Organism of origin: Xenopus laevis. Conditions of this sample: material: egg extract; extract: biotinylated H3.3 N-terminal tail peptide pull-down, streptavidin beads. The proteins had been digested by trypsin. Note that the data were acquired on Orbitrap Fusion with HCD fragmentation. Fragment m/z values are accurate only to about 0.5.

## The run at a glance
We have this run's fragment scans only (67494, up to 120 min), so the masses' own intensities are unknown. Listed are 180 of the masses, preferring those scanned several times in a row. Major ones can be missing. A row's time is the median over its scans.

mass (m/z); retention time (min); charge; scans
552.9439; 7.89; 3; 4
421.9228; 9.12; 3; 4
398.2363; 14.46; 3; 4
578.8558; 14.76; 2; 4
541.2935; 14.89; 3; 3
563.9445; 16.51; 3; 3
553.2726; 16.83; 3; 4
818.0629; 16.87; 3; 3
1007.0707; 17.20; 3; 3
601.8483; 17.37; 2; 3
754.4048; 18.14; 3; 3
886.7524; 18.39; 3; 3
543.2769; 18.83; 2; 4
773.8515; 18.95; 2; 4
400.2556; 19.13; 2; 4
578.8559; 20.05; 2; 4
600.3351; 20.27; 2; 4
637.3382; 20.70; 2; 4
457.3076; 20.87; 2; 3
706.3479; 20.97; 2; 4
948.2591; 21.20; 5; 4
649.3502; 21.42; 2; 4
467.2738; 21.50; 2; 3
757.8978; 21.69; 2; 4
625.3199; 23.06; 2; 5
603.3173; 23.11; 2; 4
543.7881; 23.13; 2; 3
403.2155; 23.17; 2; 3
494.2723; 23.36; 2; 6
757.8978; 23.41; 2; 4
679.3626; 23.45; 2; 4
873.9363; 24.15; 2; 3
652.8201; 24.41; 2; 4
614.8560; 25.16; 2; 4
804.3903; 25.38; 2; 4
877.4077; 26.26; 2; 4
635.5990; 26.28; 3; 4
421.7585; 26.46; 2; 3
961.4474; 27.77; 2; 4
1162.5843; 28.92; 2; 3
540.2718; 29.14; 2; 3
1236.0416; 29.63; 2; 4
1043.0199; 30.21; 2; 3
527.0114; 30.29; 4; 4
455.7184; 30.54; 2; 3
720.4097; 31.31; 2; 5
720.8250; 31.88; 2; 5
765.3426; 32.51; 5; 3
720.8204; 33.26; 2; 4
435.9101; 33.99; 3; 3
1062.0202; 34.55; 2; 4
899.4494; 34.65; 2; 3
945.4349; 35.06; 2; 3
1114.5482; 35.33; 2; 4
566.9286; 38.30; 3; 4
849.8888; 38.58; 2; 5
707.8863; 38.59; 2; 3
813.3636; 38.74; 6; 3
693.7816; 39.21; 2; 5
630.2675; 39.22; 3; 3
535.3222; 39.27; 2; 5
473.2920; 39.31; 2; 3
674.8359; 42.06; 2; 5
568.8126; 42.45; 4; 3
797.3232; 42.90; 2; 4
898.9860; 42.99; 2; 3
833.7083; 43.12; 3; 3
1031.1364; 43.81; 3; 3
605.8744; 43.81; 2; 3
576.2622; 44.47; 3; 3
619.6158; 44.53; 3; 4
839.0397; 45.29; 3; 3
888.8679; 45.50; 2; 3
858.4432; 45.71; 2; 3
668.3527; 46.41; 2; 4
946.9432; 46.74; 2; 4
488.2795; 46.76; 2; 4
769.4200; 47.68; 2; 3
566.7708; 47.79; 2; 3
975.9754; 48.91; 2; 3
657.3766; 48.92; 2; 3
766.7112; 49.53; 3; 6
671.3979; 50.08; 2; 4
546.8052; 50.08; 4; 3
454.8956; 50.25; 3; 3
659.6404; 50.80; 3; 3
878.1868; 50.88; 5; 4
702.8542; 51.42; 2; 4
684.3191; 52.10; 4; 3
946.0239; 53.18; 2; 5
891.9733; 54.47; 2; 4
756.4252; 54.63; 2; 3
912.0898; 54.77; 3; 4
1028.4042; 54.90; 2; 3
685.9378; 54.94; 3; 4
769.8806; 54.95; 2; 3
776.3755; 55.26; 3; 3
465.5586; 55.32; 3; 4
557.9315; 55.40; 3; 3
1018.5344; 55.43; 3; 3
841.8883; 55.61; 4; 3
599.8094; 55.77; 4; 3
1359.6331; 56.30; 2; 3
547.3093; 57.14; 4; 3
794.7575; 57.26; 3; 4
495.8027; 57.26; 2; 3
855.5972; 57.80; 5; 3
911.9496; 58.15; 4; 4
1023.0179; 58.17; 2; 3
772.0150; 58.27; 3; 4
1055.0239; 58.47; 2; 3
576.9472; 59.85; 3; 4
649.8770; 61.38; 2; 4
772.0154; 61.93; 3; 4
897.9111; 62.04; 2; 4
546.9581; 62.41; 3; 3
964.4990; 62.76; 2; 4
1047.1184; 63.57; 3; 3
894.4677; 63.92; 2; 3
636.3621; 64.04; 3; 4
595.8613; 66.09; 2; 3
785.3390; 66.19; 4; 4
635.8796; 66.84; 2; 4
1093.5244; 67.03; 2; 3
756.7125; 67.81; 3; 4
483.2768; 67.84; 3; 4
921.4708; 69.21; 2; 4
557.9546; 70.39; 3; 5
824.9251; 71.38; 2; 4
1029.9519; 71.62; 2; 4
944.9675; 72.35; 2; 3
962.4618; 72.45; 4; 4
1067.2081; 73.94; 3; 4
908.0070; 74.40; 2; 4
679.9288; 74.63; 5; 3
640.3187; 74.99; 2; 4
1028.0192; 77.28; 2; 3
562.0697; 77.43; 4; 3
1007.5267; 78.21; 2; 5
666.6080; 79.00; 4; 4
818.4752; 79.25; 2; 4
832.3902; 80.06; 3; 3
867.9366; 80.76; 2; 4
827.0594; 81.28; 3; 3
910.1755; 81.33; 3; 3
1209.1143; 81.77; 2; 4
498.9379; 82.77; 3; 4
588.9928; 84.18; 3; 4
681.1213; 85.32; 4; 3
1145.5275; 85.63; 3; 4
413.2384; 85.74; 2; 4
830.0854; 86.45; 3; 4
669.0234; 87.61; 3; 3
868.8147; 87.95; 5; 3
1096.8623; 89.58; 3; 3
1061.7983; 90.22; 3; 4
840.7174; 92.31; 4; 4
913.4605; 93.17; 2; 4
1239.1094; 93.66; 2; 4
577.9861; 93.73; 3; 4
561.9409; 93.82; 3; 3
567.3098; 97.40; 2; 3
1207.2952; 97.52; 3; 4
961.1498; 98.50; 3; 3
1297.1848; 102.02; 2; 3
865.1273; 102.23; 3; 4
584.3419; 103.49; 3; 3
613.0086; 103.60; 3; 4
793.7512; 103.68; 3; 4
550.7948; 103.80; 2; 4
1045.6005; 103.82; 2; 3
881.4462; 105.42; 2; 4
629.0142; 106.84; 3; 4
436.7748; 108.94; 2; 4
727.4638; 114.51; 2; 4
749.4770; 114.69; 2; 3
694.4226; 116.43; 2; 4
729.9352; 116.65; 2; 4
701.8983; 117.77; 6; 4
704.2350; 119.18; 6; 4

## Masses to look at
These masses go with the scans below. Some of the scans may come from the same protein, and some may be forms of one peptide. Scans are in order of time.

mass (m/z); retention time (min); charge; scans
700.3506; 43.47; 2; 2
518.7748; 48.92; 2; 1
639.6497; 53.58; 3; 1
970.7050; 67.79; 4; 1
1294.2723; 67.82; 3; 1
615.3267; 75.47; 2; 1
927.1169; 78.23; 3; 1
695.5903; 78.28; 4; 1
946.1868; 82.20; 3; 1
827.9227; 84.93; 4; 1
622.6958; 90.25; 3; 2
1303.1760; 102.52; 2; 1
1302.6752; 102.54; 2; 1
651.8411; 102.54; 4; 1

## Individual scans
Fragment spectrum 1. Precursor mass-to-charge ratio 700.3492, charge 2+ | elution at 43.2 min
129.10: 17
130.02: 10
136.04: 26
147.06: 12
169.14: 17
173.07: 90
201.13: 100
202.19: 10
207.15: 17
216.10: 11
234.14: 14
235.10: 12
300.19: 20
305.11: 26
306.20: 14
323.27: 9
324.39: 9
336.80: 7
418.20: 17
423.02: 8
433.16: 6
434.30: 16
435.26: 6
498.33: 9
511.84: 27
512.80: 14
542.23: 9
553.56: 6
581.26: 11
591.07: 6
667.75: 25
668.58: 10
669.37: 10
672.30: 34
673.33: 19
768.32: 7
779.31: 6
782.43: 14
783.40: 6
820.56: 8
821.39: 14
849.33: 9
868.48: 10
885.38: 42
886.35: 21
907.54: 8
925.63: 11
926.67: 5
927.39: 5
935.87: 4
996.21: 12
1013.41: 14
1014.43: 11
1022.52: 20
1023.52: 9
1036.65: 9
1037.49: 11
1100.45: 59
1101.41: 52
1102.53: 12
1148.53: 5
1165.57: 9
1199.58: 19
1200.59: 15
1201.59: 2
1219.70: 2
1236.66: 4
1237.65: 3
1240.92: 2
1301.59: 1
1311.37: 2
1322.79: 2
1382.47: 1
Peak identities: y1 +K 147.06, y2 +S 234.14, y3 +A 305.11, y4 +I 418.20, y5 +Y 581.26, y7 +NS 782.43, y8 +C 885.38, y9 +Q 1013.41, y10 +S 1100.45, y11 +V 1199.58, b2 +SL 201.13, b3 +V 300.19, y1-H2O 129.10, y2-H2O 216.10, y8-H2O^2 434.30, b11-H2O 1148.53, b12-NH3 1236.66, a2 173.07, b5-NH3 or y9-H2O^2 498.33, imm Y 136.04, y7 isotope 783.40, y8 isotope 886.35, y9 isotope 1014.43, y10 isotope 1101.41, y11 isotope 1200.59, b12-NH3 isotope 1237.65
Proposed peptide: SLVSQCNSYIASK [0.99]
Source protein: Cysteine--tRNA ligase, cytoplasmic (cars1, Q7ZWR2)

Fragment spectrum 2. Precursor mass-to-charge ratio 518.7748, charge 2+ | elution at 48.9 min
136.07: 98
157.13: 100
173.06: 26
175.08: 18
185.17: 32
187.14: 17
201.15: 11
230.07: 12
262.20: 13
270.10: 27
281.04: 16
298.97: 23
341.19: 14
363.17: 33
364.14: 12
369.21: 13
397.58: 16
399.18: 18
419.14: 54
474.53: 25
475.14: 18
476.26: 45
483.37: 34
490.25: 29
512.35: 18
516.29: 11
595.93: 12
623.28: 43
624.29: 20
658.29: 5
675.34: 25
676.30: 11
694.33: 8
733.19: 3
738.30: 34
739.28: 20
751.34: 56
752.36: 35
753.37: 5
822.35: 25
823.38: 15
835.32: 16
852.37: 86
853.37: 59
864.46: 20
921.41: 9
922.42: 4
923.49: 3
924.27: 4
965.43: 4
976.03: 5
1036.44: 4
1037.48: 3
Peak identities: y1 +R 175.08, y3 +ST 363.17, y4 +L 476.26, y5 +F 623.28, y6 +D 738.30, y7 +N 852.37, y8 +L 965.43, y8^2 483.37, b2 +AL 185.17, y7-NH3 835.32, b3-H2O 281.04, a2 157.13, y3 isotope 364.14, y5 isotope 624.29, y6 isotope 739.28, y7 isotope 853.37
Proposed peptide: ALNDFLSTR [0.99]
Source protein: a variant or close relative of Cysteine--tRNA ligase, cytoplasmic (cars1, Q7ZWR2)

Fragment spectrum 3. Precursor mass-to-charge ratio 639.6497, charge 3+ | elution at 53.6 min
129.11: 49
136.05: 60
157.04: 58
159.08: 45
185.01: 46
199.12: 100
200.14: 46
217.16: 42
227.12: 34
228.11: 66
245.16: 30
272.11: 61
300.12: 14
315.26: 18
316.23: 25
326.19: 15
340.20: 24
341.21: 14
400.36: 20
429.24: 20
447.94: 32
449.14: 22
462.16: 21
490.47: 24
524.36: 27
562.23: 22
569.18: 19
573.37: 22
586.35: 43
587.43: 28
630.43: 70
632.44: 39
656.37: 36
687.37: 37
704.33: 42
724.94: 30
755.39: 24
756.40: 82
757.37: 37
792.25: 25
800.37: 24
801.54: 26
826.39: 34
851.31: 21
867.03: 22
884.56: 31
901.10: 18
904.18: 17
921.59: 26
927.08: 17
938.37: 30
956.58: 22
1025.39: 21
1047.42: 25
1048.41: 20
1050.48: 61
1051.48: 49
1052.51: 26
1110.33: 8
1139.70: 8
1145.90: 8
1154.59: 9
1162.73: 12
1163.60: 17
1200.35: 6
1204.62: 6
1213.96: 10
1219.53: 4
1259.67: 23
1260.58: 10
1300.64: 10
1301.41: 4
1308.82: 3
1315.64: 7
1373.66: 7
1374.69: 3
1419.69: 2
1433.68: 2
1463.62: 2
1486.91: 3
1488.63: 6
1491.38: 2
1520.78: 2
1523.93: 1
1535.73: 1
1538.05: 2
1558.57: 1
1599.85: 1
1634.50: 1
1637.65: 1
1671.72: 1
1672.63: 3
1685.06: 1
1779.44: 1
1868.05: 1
Peak identities: y2 +PR 272.11, y3 +K 400.36, y4 +W 586.35, y6 +GI 756.40, y7 +Q 884.56, y8 +Y 1047.42, y8^2 524.36, y10 +PD 1259.67, y10^2 630.43, y11 +N 1373.66, y11^2 687.37, y12 +D 1488.63, y13^2 +I 801.54, y14^2 +M 867.03, b2 +SP 185.01, b3 +M 316.23, b4 +I 429.24, b7 +DNP 755.39, y4-NH3 569.18, b11-H2O 1200.35, a2 or y1-H2O 157.04, imm Y 136.05, imm W 159.08, y6 isotope 757.37, y8 isotope 1048.41, y10 isotope 1260.58, y11 isotope 1374.69
Proposed peptide: SPMIDNPDYQGIWKPR [0.99]
Source protein: Calnexin (canx.L, Q8AVN6)

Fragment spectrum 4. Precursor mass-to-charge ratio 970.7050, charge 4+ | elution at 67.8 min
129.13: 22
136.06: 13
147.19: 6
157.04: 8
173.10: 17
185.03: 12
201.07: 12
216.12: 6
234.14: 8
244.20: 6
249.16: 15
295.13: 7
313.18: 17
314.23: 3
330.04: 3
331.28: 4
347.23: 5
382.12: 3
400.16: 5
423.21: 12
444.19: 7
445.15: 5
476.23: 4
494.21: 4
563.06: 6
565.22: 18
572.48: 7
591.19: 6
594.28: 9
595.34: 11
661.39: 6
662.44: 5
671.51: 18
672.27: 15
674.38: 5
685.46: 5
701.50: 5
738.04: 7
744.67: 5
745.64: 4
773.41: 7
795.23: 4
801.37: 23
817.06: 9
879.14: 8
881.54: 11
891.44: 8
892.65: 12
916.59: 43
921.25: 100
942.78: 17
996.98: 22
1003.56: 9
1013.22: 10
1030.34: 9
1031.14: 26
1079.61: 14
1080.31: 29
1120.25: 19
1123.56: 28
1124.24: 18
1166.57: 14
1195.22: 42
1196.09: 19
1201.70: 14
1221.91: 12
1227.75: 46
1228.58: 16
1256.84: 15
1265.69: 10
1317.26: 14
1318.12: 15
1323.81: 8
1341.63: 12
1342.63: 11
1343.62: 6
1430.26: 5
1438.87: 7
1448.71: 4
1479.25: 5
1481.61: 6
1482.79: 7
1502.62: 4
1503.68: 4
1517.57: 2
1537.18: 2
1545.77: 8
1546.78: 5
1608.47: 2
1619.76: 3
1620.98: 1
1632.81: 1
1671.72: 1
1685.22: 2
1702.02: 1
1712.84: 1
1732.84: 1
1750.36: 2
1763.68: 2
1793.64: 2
Peak identities: y1 +K 147.19, y2 +S 234.14, y3 +L 347.23, y4 +E 476.23, y6 +GK 661.39, y6^2 331.28, y8 +TE 891.44, y10^2 +HD 572.48, y12 +PT 1341.63, y12^2 671.51, y15 +SGF 1632.81, y15^2 817.06, y16^2 +E 881.54, y20^2 1120.25, y21^2 +Y 1201.70, y21^3 801.37, y22^2 +K 1265.69, y26^3 996.98, y28^3 +FT 1079.61, y29^3 +M 1123.56, y31^3 +SQ 1195.22, b2 +IS 201.07, b8 892.65, y1-H2O 129.13, y2-H2O 216.12, y18-H2O^2 1003.56, a2 173.10, imm Y 136.06, y12 isotope 1342.63
Proposed peptide: ISPSQMFTLETDKYSQFDESGFPTHDTEGKELSK [0.99]
Source protein: Cysteine--tRNA ligase, cytoplasmic (cars1, Q7ZWR2)

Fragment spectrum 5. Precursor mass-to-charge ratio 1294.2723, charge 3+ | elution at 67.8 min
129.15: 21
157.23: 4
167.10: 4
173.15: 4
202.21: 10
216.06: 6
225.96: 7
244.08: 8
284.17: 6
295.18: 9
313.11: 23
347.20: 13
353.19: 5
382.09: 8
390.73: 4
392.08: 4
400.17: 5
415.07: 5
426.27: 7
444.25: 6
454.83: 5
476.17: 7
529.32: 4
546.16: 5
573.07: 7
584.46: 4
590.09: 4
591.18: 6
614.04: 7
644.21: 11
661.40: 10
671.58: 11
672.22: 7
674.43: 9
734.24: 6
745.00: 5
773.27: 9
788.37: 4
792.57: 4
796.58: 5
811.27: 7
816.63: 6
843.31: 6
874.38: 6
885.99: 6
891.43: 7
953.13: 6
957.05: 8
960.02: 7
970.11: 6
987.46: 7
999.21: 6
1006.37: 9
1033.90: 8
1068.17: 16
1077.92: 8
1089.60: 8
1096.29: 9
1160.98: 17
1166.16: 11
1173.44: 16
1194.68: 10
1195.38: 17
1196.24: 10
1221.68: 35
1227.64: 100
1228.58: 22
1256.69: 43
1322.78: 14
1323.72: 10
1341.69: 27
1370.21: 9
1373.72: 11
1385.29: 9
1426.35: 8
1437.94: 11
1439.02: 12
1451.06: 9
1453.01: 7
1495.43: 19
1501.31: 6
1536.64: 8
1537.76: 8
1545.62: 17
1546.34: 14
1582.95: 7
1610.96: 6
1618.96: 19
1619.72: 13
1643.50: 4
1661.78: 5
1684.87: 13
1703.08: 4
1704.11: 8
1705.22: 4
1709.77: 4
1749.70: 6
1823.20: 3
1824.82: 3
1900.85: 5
Peak identities: y3 +LSK 347.20, y4 +E 476.17, y6 +GK 661.40, y8 +TE 891.43, y9 +D 1006.37, y12 +PTH 1341.69, y12^2 671.58, y13^2 +F 745.00, y24^2 1373.72, y28^2 1618.96, y30^3 +QM 1166.16, b6 644.21, b26^2 1495.43, y1-H2O 129.15, y2-H2O 216.06, b9-H2O 987.46, a2 173.15, y32-H2O^3 or y32-NH3^3 1221.68, y32^3 or y11-NH3 1227.64, y22-H2O^2 or y33^3 1256.69, b25^2 or y25^2 1437.94, y14 or b27^2 1545.62
Proposed peptide: ISPSQMFTLETDKYSQFDESGFPTHDTEGKELSK at M+1 [0.90]
Source protein: Cysteine--tRNA ligase, cytoplasmic (cars1, Q7ZWR2)

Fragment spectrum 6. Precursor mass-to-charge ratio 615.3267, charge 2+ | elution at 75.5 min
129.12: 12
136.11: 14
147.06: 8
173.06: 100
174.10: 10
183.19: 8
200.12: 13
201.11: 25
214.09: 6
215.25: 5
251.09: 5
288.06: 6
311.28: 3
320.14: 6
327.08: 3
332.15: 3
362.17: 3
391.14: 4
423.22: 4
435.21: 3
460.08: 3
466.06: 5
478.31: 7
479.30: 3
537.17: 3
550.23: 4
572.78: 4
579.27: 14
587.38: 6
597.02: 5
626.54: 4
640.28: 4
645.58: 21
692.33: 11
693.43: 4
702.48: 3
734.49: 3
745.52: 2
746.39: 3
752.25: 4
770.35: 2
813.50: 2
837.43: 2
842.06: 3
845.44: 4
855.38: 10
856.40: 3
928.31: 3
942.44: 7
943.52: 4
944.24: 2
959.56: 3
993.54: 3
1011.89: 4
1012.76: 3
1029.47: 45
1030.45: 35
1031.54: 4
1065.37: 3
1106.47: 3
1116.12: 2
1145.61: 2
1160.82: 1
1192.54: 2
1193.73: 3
Peak identities: y1 +K 147.06, y3 +ML 391.14, y4 +S 478.31, y5 +T 579.27, y6 +L 692.33, y7 +Y 855.38, y9 +SS 1029.47, b2 +SI 201.11, b3 +S 288.06, b7 752.25, y1-H2O 129.12, y7-H2O 837.43, b2-H2O 183.19, a2 173.06, imm Y 136.11, y6 isotope 693.43, y7 isotope 856.40, y9 isotope 1030.45
Proposed peptide: SISSYLTSMLK [0.99]
Source protein: Cysteine--tRNA ligase, cytoplasmic (cars1, Q7ZWR2)

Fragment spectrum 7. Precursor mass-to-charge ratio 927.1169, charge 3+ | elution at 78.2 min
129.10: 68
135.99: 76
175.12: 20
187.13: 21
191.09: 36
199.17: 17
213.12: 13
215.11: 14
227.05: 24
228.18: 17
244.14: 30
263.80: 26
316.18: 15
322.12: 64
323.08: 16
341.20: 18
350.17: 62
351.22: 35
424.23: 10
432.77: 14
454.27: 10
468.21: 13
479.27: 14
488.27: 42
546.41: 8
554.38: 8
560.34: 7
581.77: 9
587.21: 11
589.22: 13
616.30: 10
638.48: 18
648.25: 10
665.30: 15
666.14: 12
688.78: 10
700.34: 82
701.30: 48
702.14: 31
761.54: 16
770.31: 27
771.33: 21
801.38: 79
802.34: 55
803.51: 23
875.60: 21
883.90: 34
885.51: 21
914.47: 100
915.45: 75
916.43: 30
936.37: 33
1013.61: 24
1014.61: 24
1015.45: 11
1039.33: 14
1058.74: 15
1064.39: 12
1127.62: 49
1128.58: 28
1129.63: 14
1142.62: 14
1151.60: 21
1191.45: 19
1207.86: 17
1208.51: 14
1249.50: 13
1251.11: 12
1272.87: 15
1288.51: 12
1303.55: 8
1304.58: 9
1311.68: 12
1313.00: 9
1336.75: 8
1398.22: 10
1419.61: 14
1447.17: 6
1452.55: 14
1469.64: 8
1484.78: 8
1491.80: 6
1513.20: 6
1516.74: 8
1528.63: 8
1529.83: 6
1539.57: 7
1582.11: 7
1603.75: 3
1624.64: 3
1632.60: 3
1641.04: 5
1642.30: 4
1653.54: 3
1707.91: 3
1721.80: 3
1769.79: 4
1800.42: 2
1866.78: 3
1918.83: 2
Peak identities: y1 +R 175.12, y4 +VLT 488.27, y6 +PD 700.34, y7 +T 801.38, y8 +L 914.47, y9 +V 1013.61, y10 +N 1127.62, y12 +AL 1311.68, b2 +YW 350.17, b3 +E 479.27, b5 +GE 665.30, b9 1208.51, b12 +MEA 1539.57, b12^2 770.31, b14^2 +LN 883.90, b22^2 1303.55, b9-NH3 1191.45, a2 322.12, a13 1624.64, imm Y 135.99, y6 isotope 701.30, y8 isotope 915.45, y10 isotope 1128.58
Proposed peptide: YWEGEYHKDMEALNVLTPDVLTR [0.99]
Source protein: Cysteine--tRNA ligase, cytoplasmic (cars1, Q7ZWR2)

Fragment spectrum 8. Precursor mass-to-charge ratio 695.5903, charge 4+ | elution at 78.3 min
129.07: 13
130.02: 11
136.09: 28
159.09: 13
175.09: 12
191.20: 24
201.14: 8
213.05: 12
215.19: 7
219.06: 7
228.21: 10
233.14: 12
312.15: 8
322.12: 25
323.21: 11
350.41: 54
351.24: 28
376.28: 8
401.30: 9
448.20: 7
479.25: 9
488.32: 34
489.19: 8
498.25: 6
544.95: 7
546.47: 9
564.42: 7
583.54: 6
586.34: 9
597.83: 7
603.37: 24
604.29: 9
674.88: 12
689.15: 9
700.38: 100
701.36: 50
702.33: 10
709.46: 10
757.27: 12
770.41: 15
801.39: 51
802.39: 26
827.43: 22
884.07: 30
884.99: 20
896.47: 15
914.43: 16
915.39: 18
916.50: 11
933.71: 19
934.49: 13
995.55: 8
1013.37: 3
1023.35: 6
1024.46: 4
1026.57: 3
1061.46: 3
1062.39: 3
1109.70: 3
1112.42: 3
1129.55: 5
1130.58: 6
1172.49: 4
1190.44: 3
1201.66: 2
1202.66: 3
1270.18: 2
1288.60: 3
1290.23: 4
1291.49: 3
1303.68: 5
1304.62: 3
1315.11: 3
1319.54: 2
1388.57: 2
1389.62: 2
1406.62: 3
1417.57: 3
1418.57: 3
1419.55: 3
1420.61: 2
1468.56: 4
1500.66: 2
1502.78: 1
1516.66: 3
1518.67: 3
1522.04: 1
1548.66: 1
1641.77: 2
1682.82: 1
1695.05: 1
The same neutral mass as scan 7, at another charge and at about the same time. Shared peaks include scan 7's b3, b12^2, b14^2, y1, y4, y6, y7 and y8.
Peak identities: y1 +R 175.09, y4 +VLT 488.32, y5 +D 603.37, y6 +P 700.38, y7 +T 801.39, y7^2 401.30, y8 +L 914.43, y10^2 +NV 564.42, b3 +YWE 479.25, b11 1468.56, b12^2 +A 770.41, b14^2 +LN 884.07, b15^2 +V 933.71, y5-NH3 586.34, y8-H2O 896.47, y9-H2O 995.55, y10-H2O 1109.70, b9-H2O 1190.44, a2 322.12, imm Y 136.09, imm W 159.09, y4 isotope 489.19, y5 isotope 604.29, y6 isotope 701.36, y7 isotope 802.39
Proposed peptide: YWEGEYHKDMEALNVLTPDVLTR [0.99]
Source protein: Cysteine--tRNA ligase, cytoplasmic (cars1, Q7ZWR2)

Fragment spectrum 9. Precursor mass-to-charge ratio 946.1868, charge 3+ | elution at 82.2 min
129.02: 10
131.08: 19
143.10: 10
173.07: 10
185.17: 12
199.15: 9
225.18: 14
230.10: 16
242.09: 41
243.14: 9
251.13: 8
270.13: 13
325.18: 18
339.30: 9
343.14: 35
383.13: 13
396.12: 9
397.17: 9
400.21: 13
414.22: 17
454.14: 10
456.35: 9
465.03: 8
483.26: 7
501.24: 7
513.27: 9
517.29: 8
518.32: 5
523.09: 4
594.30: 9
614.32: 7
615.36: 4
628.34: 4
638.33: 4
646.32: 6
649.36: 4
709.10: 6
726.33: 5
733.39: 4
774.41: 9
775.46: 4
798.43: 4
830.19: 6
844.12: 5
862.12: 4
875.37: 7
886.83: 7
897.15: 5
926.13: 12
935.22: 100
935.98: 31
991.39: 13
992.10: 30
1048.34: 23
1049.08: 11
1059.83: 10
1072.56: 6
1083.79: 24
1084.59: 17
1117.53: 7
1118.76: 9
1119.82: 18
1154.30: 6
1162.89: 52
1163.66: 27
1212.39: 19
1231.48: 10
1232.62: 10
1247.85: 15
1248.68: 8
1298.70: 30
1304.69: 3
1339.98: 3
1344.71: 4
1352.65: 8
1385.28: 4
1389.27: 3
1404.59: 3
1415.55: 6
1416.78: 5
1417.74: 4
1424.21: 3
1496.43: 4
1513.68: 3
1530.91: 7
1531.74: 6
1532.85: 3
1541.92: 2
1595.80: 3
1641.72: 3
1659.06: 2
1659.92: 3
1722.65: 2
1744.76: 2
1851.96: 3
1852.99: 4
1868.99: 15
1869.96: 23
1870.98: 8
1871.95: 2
Peak identities: y4 517.29, y5 +E 646.32, y7 +GA 774.41, y8 +T 875.37, y10 +KN 1117.53, y11 +N 1231.48, y12 +L 1344.71, y13 +A 1415.55, y14 +D 1530.91, y15^2 +Q 830.19, y17 +PL 1868.99, y17^2 935.22, y18^2 +L 991.39, y19^2 +L 1048.34, y20^2 +A 1083.79, y22^2 +SA 1162.89, y23^2 +V 1212.39, y24^2 +A 1247.85, y25^2 +T 1298.70, b2 +IQ 242.09, b3 +T 343.14, b4 +A 414.22, b5 +V 513.27, y1-H2O 129.02, y5-H2O 628.34, y14-NH3 1513.68, y17-NH3 1851.96, y17-H2O^2 926.13, b2-NH3 225.18, b3-H2O 325.18, b4-H2O 396.12, y7 isotope 775.46, y11 isotope 1232.62, y14 isotope 1531.74, y17-NH3 isotope 1852.99
Proposed peptide: IQTAVSAALLPLQDALNKNTGAEELQK [0.99]
Source protein: Cysteine--tRNA ligase, cytoplasmic (cars1, Q7ZWR2)

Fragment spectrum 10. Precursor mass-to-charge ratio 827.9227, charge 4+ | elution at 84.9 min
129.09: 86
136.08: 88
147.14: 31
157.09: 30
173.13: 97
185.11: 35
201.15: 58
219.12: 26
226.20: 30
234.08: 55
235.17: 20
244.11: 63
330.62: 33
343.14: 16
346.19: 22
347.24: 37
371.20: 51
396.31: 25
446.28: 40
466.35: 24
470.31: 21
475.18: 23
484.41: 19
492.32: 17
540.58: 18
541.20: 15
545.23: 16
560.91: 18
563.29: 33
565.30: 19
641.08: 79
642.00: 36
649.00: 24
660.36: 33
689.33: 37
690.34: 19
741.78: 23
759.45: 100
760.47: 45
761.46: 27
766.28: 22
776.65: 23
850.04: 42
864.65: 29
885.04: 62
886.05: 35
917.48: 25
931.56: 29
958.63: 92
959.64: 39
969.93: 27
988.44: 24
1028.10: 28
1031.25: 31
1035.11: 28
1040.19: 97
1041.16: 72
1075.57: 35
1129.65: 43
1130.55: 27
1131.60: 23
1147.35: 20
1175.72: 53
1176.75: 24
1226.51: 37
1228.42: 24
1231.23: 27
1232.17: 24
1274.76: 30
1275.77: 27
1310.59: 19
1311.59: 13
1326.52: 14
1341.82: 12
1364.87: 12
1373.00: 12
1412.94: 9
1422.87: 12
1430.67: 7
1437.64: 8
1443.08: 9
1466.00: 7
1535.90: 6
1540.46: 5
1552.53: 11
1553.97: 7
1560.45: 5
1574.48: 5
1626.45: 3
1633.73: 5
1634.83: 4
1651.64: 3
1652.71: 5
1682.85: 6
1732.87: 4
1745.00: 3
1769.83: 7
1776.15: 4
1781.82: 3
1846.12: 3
Peak identities: y1 +K 147.14, y2 +S 234.08, y3 +L 347.24, y4 +V 446.28, y6 +GW 689.33, y8 +LD 917.48, y10 +GT 1075.57, y16^2 885.04, y17^2 +F 958.63, y18^2 +Y 1040.19, y20^2 +DV 1147.35, y21^2 +G 1175.72, y22^2 +T 1226.51, y23^2 +P 1274.76, y23^3 850.04, y25^2 +PV 1373.00, y28^2 +YKA 1553.97, b2 +VT 201.15, b4 +YK 492.32, b5 +A 563.29, b6 +P 660.36, b6^2 330.62, b7 +V 759.45, b11 1129.65, b11^2 565.30, y1-H2O 129.09, y14-NH3 1535.90, b3-H2O 346.19, b4-NH3 475.18, b5-H2O 545.23, a2 173.13, imm Y 136.08, y6 isotope 690.34, b7 isotope 760.47, b11 isotope 1130.55
Proposed peptide: VTYKAPVPTGDVYFSESFDKGTLDGWVLSK at M+2 [0.99]
Source protein: Calnexin (canx.L, Q8AVN6)

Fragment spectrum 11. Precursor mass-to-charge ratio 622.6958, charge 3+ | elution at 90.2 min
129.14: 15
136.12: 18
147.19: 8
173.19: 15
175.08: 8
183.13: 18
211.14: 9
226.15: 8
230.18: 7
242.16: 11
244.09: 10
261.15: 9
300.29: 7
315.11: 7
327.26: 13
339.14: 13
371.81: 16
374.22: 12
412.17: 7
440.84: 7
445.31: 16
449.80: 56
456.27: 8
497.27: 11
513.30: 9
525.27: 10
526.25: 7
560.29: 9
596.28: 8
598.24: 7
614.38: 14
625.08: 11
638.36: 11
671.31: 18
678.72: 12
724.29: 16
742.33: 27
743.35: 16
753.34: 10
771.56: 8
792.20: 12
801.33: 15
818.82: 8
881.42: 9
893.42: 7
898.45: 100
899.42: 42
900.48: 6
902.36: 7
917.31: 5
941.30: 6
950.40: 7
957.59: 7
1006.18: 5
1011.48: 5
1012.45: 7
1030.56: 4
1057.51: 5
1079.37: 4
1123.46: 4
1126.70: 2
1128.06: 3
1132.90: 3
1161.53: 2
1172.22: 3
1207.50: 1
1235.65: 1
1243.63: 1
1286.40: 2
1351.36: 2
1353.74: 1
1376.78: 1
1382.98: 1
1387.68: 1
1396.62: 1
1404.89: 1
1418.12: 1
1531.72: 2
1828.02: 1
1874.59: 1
Relative to scan 9, the neutral mass is about 970.47 Da lighter. Recurring here: scan 9's b2 and b5. Moved by the same mass: scan 9's y10 to 147.19 (y1 here), y11 to 261.15 (y2 here), y12 to 374.22 (y3 here), y13 to 445.31 (y4 here), y14 to 560.29 (y5 here).
Peak identities: y1 +K 147.19, y2 +N 261.15, y3 +L 374.22, y4 +A 445.31, y5 +D 560.29, y7 +LQ 801.33, y8 +P 898.45, y8^2 449.80, y9 +L 1011.48, y11^2 +AL 598.24, y13 +SA 1353.74, b2 +IQ 242.16, b5 +TAV 513.30, b7 +SA 671.31, b8 +A 742.33, b8^2 371.81, y1-H2O 129.14, y2-NH3 244.09, y8-NH3 881.42, y9-H2O^2 497.27, y15-H2O^2 753.34, b8-H2O 724.29, a3 315.11, b8 isotope 743.35, y8 isotope 899.42
Proposed peptide: IQTAVSAALLPLQDALNK [0.99]
Source protein: Cysteine--tRNA ligase, cytoplasmic (cars1, Q7ZWR2)

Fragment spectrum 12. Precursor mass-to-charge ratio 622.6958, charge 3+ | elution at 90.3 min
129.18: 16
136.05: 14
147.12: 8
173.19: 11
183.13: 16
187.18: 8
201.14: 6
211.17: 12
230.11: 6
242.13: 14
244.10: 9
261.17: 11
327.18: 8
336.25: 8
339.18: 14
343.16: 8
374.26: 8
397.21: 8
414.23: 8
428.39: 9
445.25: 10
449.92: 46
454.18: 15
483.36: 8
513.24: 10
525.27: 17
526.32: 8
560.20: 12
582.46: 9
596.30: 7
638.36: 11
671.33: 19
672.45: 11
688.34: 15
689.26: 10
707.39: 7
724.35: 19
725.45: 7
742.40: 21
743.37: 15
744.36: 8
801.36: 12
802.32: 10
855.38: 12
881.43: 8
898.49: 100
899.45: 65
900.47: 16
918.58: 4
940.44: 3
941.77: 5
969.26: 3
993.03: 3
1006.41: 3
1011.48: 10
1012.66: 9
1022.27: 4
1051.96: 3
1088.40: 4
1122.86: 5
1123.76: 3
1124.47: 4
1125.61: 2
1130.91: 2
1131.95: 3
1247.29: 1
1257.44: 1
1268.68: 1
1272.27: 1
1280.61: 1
Same precursor as scan 11 and at about the same time. Recurring here: that scan's y2, y3, y4, y5, y7, y8, y8^2 and y9.
Peak identities: y1 +K 147.12, y2 +N 261.17, y3 +L 374.26, y4 +A 445.25, y5 +D 560.20, y6 +Q 688.34, y7 +L 801.36, y8 +P 898.49, y8^2 449.92, y9 +L 1011.48, b2 +IQ 242.13, b3 +T 343.16, b4 +A 414.23, b5 +V 513.24, b7 +SA 671.33, b8 +A 742.40, b9 +L 855.38, b9^2 428.39, y1-H2O 129.18, y2-NH3 244.10, y8-NH3 881.43, b4-NH3 397.21, b8-H2O 724.35, b7 isotope 672.45, y8 isotope 899.45
Proposed peptide: IQTAVSAALLPLQDALNK [0.99]
Source protein: Cysteine--tRNA ligase, cytoplasmic (cars1, Q7ZWR2)

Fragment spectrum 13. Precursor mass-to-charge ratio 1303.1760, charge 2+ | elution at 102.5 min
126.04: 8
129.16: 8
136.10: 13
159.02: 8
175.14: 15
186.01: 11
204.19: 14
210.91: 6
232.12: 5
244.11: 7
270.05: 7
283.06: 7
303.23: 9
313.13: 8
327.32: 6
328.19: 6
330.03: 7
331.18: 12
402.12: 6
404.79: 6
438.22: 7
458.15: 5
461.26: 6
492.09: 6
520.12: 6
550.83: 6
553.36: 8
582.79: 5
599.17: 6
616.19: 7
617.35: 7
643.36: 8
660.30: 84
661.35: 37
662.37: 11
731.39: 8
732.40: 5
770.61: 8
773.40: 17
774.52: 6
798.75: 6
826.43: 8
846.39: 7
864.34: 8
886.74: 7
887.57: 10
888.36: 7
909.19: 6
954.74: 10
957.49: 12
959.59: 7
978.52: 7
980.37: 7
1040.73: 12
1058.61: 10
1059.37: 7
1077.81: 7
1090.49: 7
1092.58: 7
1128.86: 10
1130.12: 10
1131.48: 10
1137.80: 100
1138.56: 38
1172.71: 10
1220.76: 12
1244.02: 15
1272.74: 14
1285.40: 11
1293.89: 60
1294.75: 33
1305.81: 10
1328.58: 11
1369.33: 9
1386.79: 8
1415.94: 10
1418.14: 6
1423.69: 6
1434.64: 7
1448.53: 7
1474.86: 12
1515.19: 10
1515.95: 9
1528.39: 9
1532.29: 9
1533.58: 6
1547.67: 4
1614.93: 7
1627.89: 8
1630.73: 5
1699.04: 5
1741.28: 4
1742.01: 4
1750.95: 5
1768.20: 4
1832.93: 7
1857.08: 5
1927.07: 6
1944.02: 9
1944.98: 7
Peak identities: y1 +R 175.14, y2 +Q 303.23, y5 +PFL 660.30, y6 +I 773.40, y7 +L 886.74, y8 +A 957.49, y9 +T 1058.61, y10 +N 1172.71, y12 +DV 1386.79, y14 +LQ 1627.89, y20^2 1137.80, b3 +ESN 331.18, b8 864.34, b10 +LL 1090.49, y5-NH3 643.36, y20-H2O^2 1128.86, b3-H2O 313.13, b7-H2O 731.39, b8-H2O 846.39, b9-H2O 959.59, b15-NH3 1630.73, b18-H2O 1927.07, y18^2 or y9-H2O 1040.73, precursor-H2O^2 1293.89, y5 isotope 661.35, y6 isotope 774.52
Proposed peptide: ESNPPHSDLLQDVNTALIPFLQR at M+1 [0.95]
Source protein: Cysteine--tRNA ligase, cytoplasmic (cars1, Q7ZWR2)

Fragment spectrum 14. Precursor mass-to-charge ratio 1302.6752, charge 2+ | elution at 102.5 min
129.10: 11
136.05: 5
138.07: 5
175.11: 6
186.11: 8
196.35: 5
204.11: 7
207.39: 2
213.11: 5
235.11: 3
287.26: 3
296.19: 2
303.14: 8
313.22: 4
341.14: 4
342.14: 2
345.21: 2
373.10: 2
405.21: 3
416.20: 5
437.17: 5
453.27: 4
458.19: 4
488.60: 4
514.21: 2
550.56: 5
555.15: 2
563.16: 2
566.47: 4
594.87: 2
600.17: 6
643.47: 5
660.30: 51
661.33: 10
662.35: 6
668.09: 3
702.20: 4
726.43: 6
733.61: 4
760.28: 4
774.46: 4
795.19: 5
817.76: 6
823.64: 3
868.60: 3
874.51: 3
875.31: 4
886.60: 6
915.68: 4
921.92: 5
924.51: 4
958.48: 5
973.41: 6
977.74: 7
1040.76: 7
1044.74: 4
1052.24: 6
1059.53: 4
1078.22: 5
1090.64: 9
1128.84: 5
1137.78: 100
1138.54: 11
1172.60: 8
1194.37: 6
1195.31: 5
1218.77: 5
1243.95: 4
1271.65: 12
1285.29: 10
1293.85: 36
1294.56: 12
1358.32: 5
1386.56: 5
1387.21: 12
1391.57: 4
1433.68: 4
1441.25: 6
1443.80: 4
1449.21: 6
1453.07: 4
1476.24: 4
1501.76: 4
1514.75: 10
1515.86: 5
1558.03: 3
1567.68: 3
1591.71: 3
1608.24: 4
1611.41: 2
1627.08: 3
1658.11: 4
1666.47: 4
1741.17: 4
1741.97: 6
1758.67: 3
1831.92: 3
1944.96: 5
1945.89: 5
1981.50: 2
Peak identities: y1 +R 175.11, y3 +LQ 416.20, y4 +F 563.16, y5 +P 660.30, y7 +LI 886.60, y10 +NTA 1172.60, y11 +V 1271.65, y13 +QD 1514.75, y20^2 1137.78, b10 1090.64, b11 +Q 1218.77, b17 1831.92, b18 +I 1944.96, y7-H2O 868.60, b3-H2O 313.22, precursor-H2O^2 1293.85, precursor-NH3^2 1294.56, y5 isotope 661.33, y13 isotope 1515.86, b18 isotope 1945.89
Proposed peptide: ESNPPHSDLLQDVNTALIPFLQR [0.99]
Source protein: Cysteine--tRNA ligase, cytoplasmic (cars1, Q7ZWR2)

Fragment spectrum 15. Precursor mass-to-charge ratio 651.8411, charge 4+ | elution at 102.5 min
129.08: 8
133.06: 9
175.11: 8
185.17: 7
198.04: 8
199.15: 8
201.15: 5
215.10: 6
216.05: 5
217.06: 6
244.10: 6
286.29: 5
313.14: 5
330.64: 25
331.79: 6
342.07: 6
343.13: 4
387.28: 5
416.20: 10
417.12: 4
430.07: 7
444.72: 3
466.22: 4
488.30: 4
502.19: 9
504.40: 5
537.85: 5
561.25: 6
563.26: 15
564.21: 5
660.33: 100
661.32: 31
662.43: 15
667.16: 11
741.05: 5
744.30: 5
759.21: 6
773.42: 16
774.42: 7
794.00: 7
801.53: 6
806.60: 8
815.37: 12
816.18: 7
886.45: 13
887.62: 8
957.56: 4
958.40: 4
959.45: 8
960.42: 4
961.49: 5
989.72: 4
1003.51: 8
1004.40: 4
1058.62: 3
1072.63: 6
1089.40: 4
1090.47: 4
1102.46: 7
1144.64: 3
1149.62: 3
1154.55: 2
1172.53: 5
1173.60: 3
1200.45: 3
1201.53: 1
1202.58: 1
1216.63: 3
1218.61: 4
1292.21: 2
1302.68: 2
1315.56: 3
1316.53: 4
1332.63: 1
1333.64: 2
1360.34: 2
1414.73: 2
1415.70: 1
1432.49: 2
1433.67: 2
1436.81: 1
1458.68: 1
The same neutral mass as scan 14, in a different charge state and at about the same time. Shared peaks include that scan's b11, y1, y3, y4, y5, y7 and y10.
Peak identities: y1 +R 175.11, y3 +LQ 416.20, y4 +F 563.26, y5 +P 660.33, y5^2 330.64, y6 +I 773.42, y6^2 387.28, y7 +L 886.45, y8 +A 957.56, y9 +T 1058.62, y10 +N 1172.53, b2 +ES 217.06, b11 1218.61, b12 +D 1333.64, b12^2 667.16, b3-H2O 313.14, b9-H2O 959.45, b12-H2O 1315.56, b12-NH3 1316.53, b15-H2O^2 815.37, y4 isotope 564.21, y5 isotope 661.32, y6 isotope 774.42, y7 isotope 887.62, y10 isotope 1173.60
Proposed peptide: ESNPPHSDLLQDVNTALIPFLQR [0.99]
Source protein: Cysteine--tRNA ligase, cytoplasmic (cars1, Q7ZWR2)

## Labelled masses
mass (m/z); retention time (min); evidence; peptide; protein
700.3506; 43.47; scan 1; SLVSQCNSYIASK; cars1
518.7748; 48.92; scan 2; ALNDFLSTR; a variant or close relative of cars1
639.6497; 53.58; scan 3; SPMIDNPDYQGIWKPR; canx.L
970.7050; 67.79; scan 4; ISPSQMFTLETDKYSQFDESGFPTHDTEGKELSK; cars1
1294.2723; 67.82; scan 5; ISPSQMFTLETDKYSQFDESGFPTHDTEGKELSK at M+1; cars1
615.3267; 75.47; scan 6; SISSYLTSMLK; cars1
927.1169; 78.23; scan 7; YWEGEYHKDMEALNVLTPDVLTR; cars1
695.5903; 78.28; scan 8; YWEGEYHKDMEALNVLTPDVLTR; cars1
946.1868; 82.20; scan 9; IQTAVSAALLPLQDALNKNTGAEELQK; cars1
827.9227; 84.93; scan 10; VTYKAPVPTGDVYFSESFDKGTLDGWVLSK at M+2; canx.L
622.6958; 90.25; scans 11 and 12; IQTAVSAALLPLQDALNK; cars1
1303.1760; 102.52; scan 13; ESNPPHSDLLQDVNTALIPFLQR at M+1; cars1
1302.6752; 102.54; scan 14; ESNPPHSDLLQDVNTALIPFLQR; cars1
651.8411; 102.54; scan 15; ESNPPHSDLLQDVNTALIPFLQR; cars1

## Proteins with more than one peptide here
- Scans 1, 2, 4, 5, 6, 7, 8, 9, 11, 12, 13, 14 and 15: 8 peptides of Cysteine--tRNA ligase, cytoplasmic (cars1, Q7ZWR2) or of its close relatives.
- Scans 3 and 10: 2 peptides of Calnexin (canx.L, Q8AVN6). These scans cover residues 78-107 and 405-420 of its 614 residues.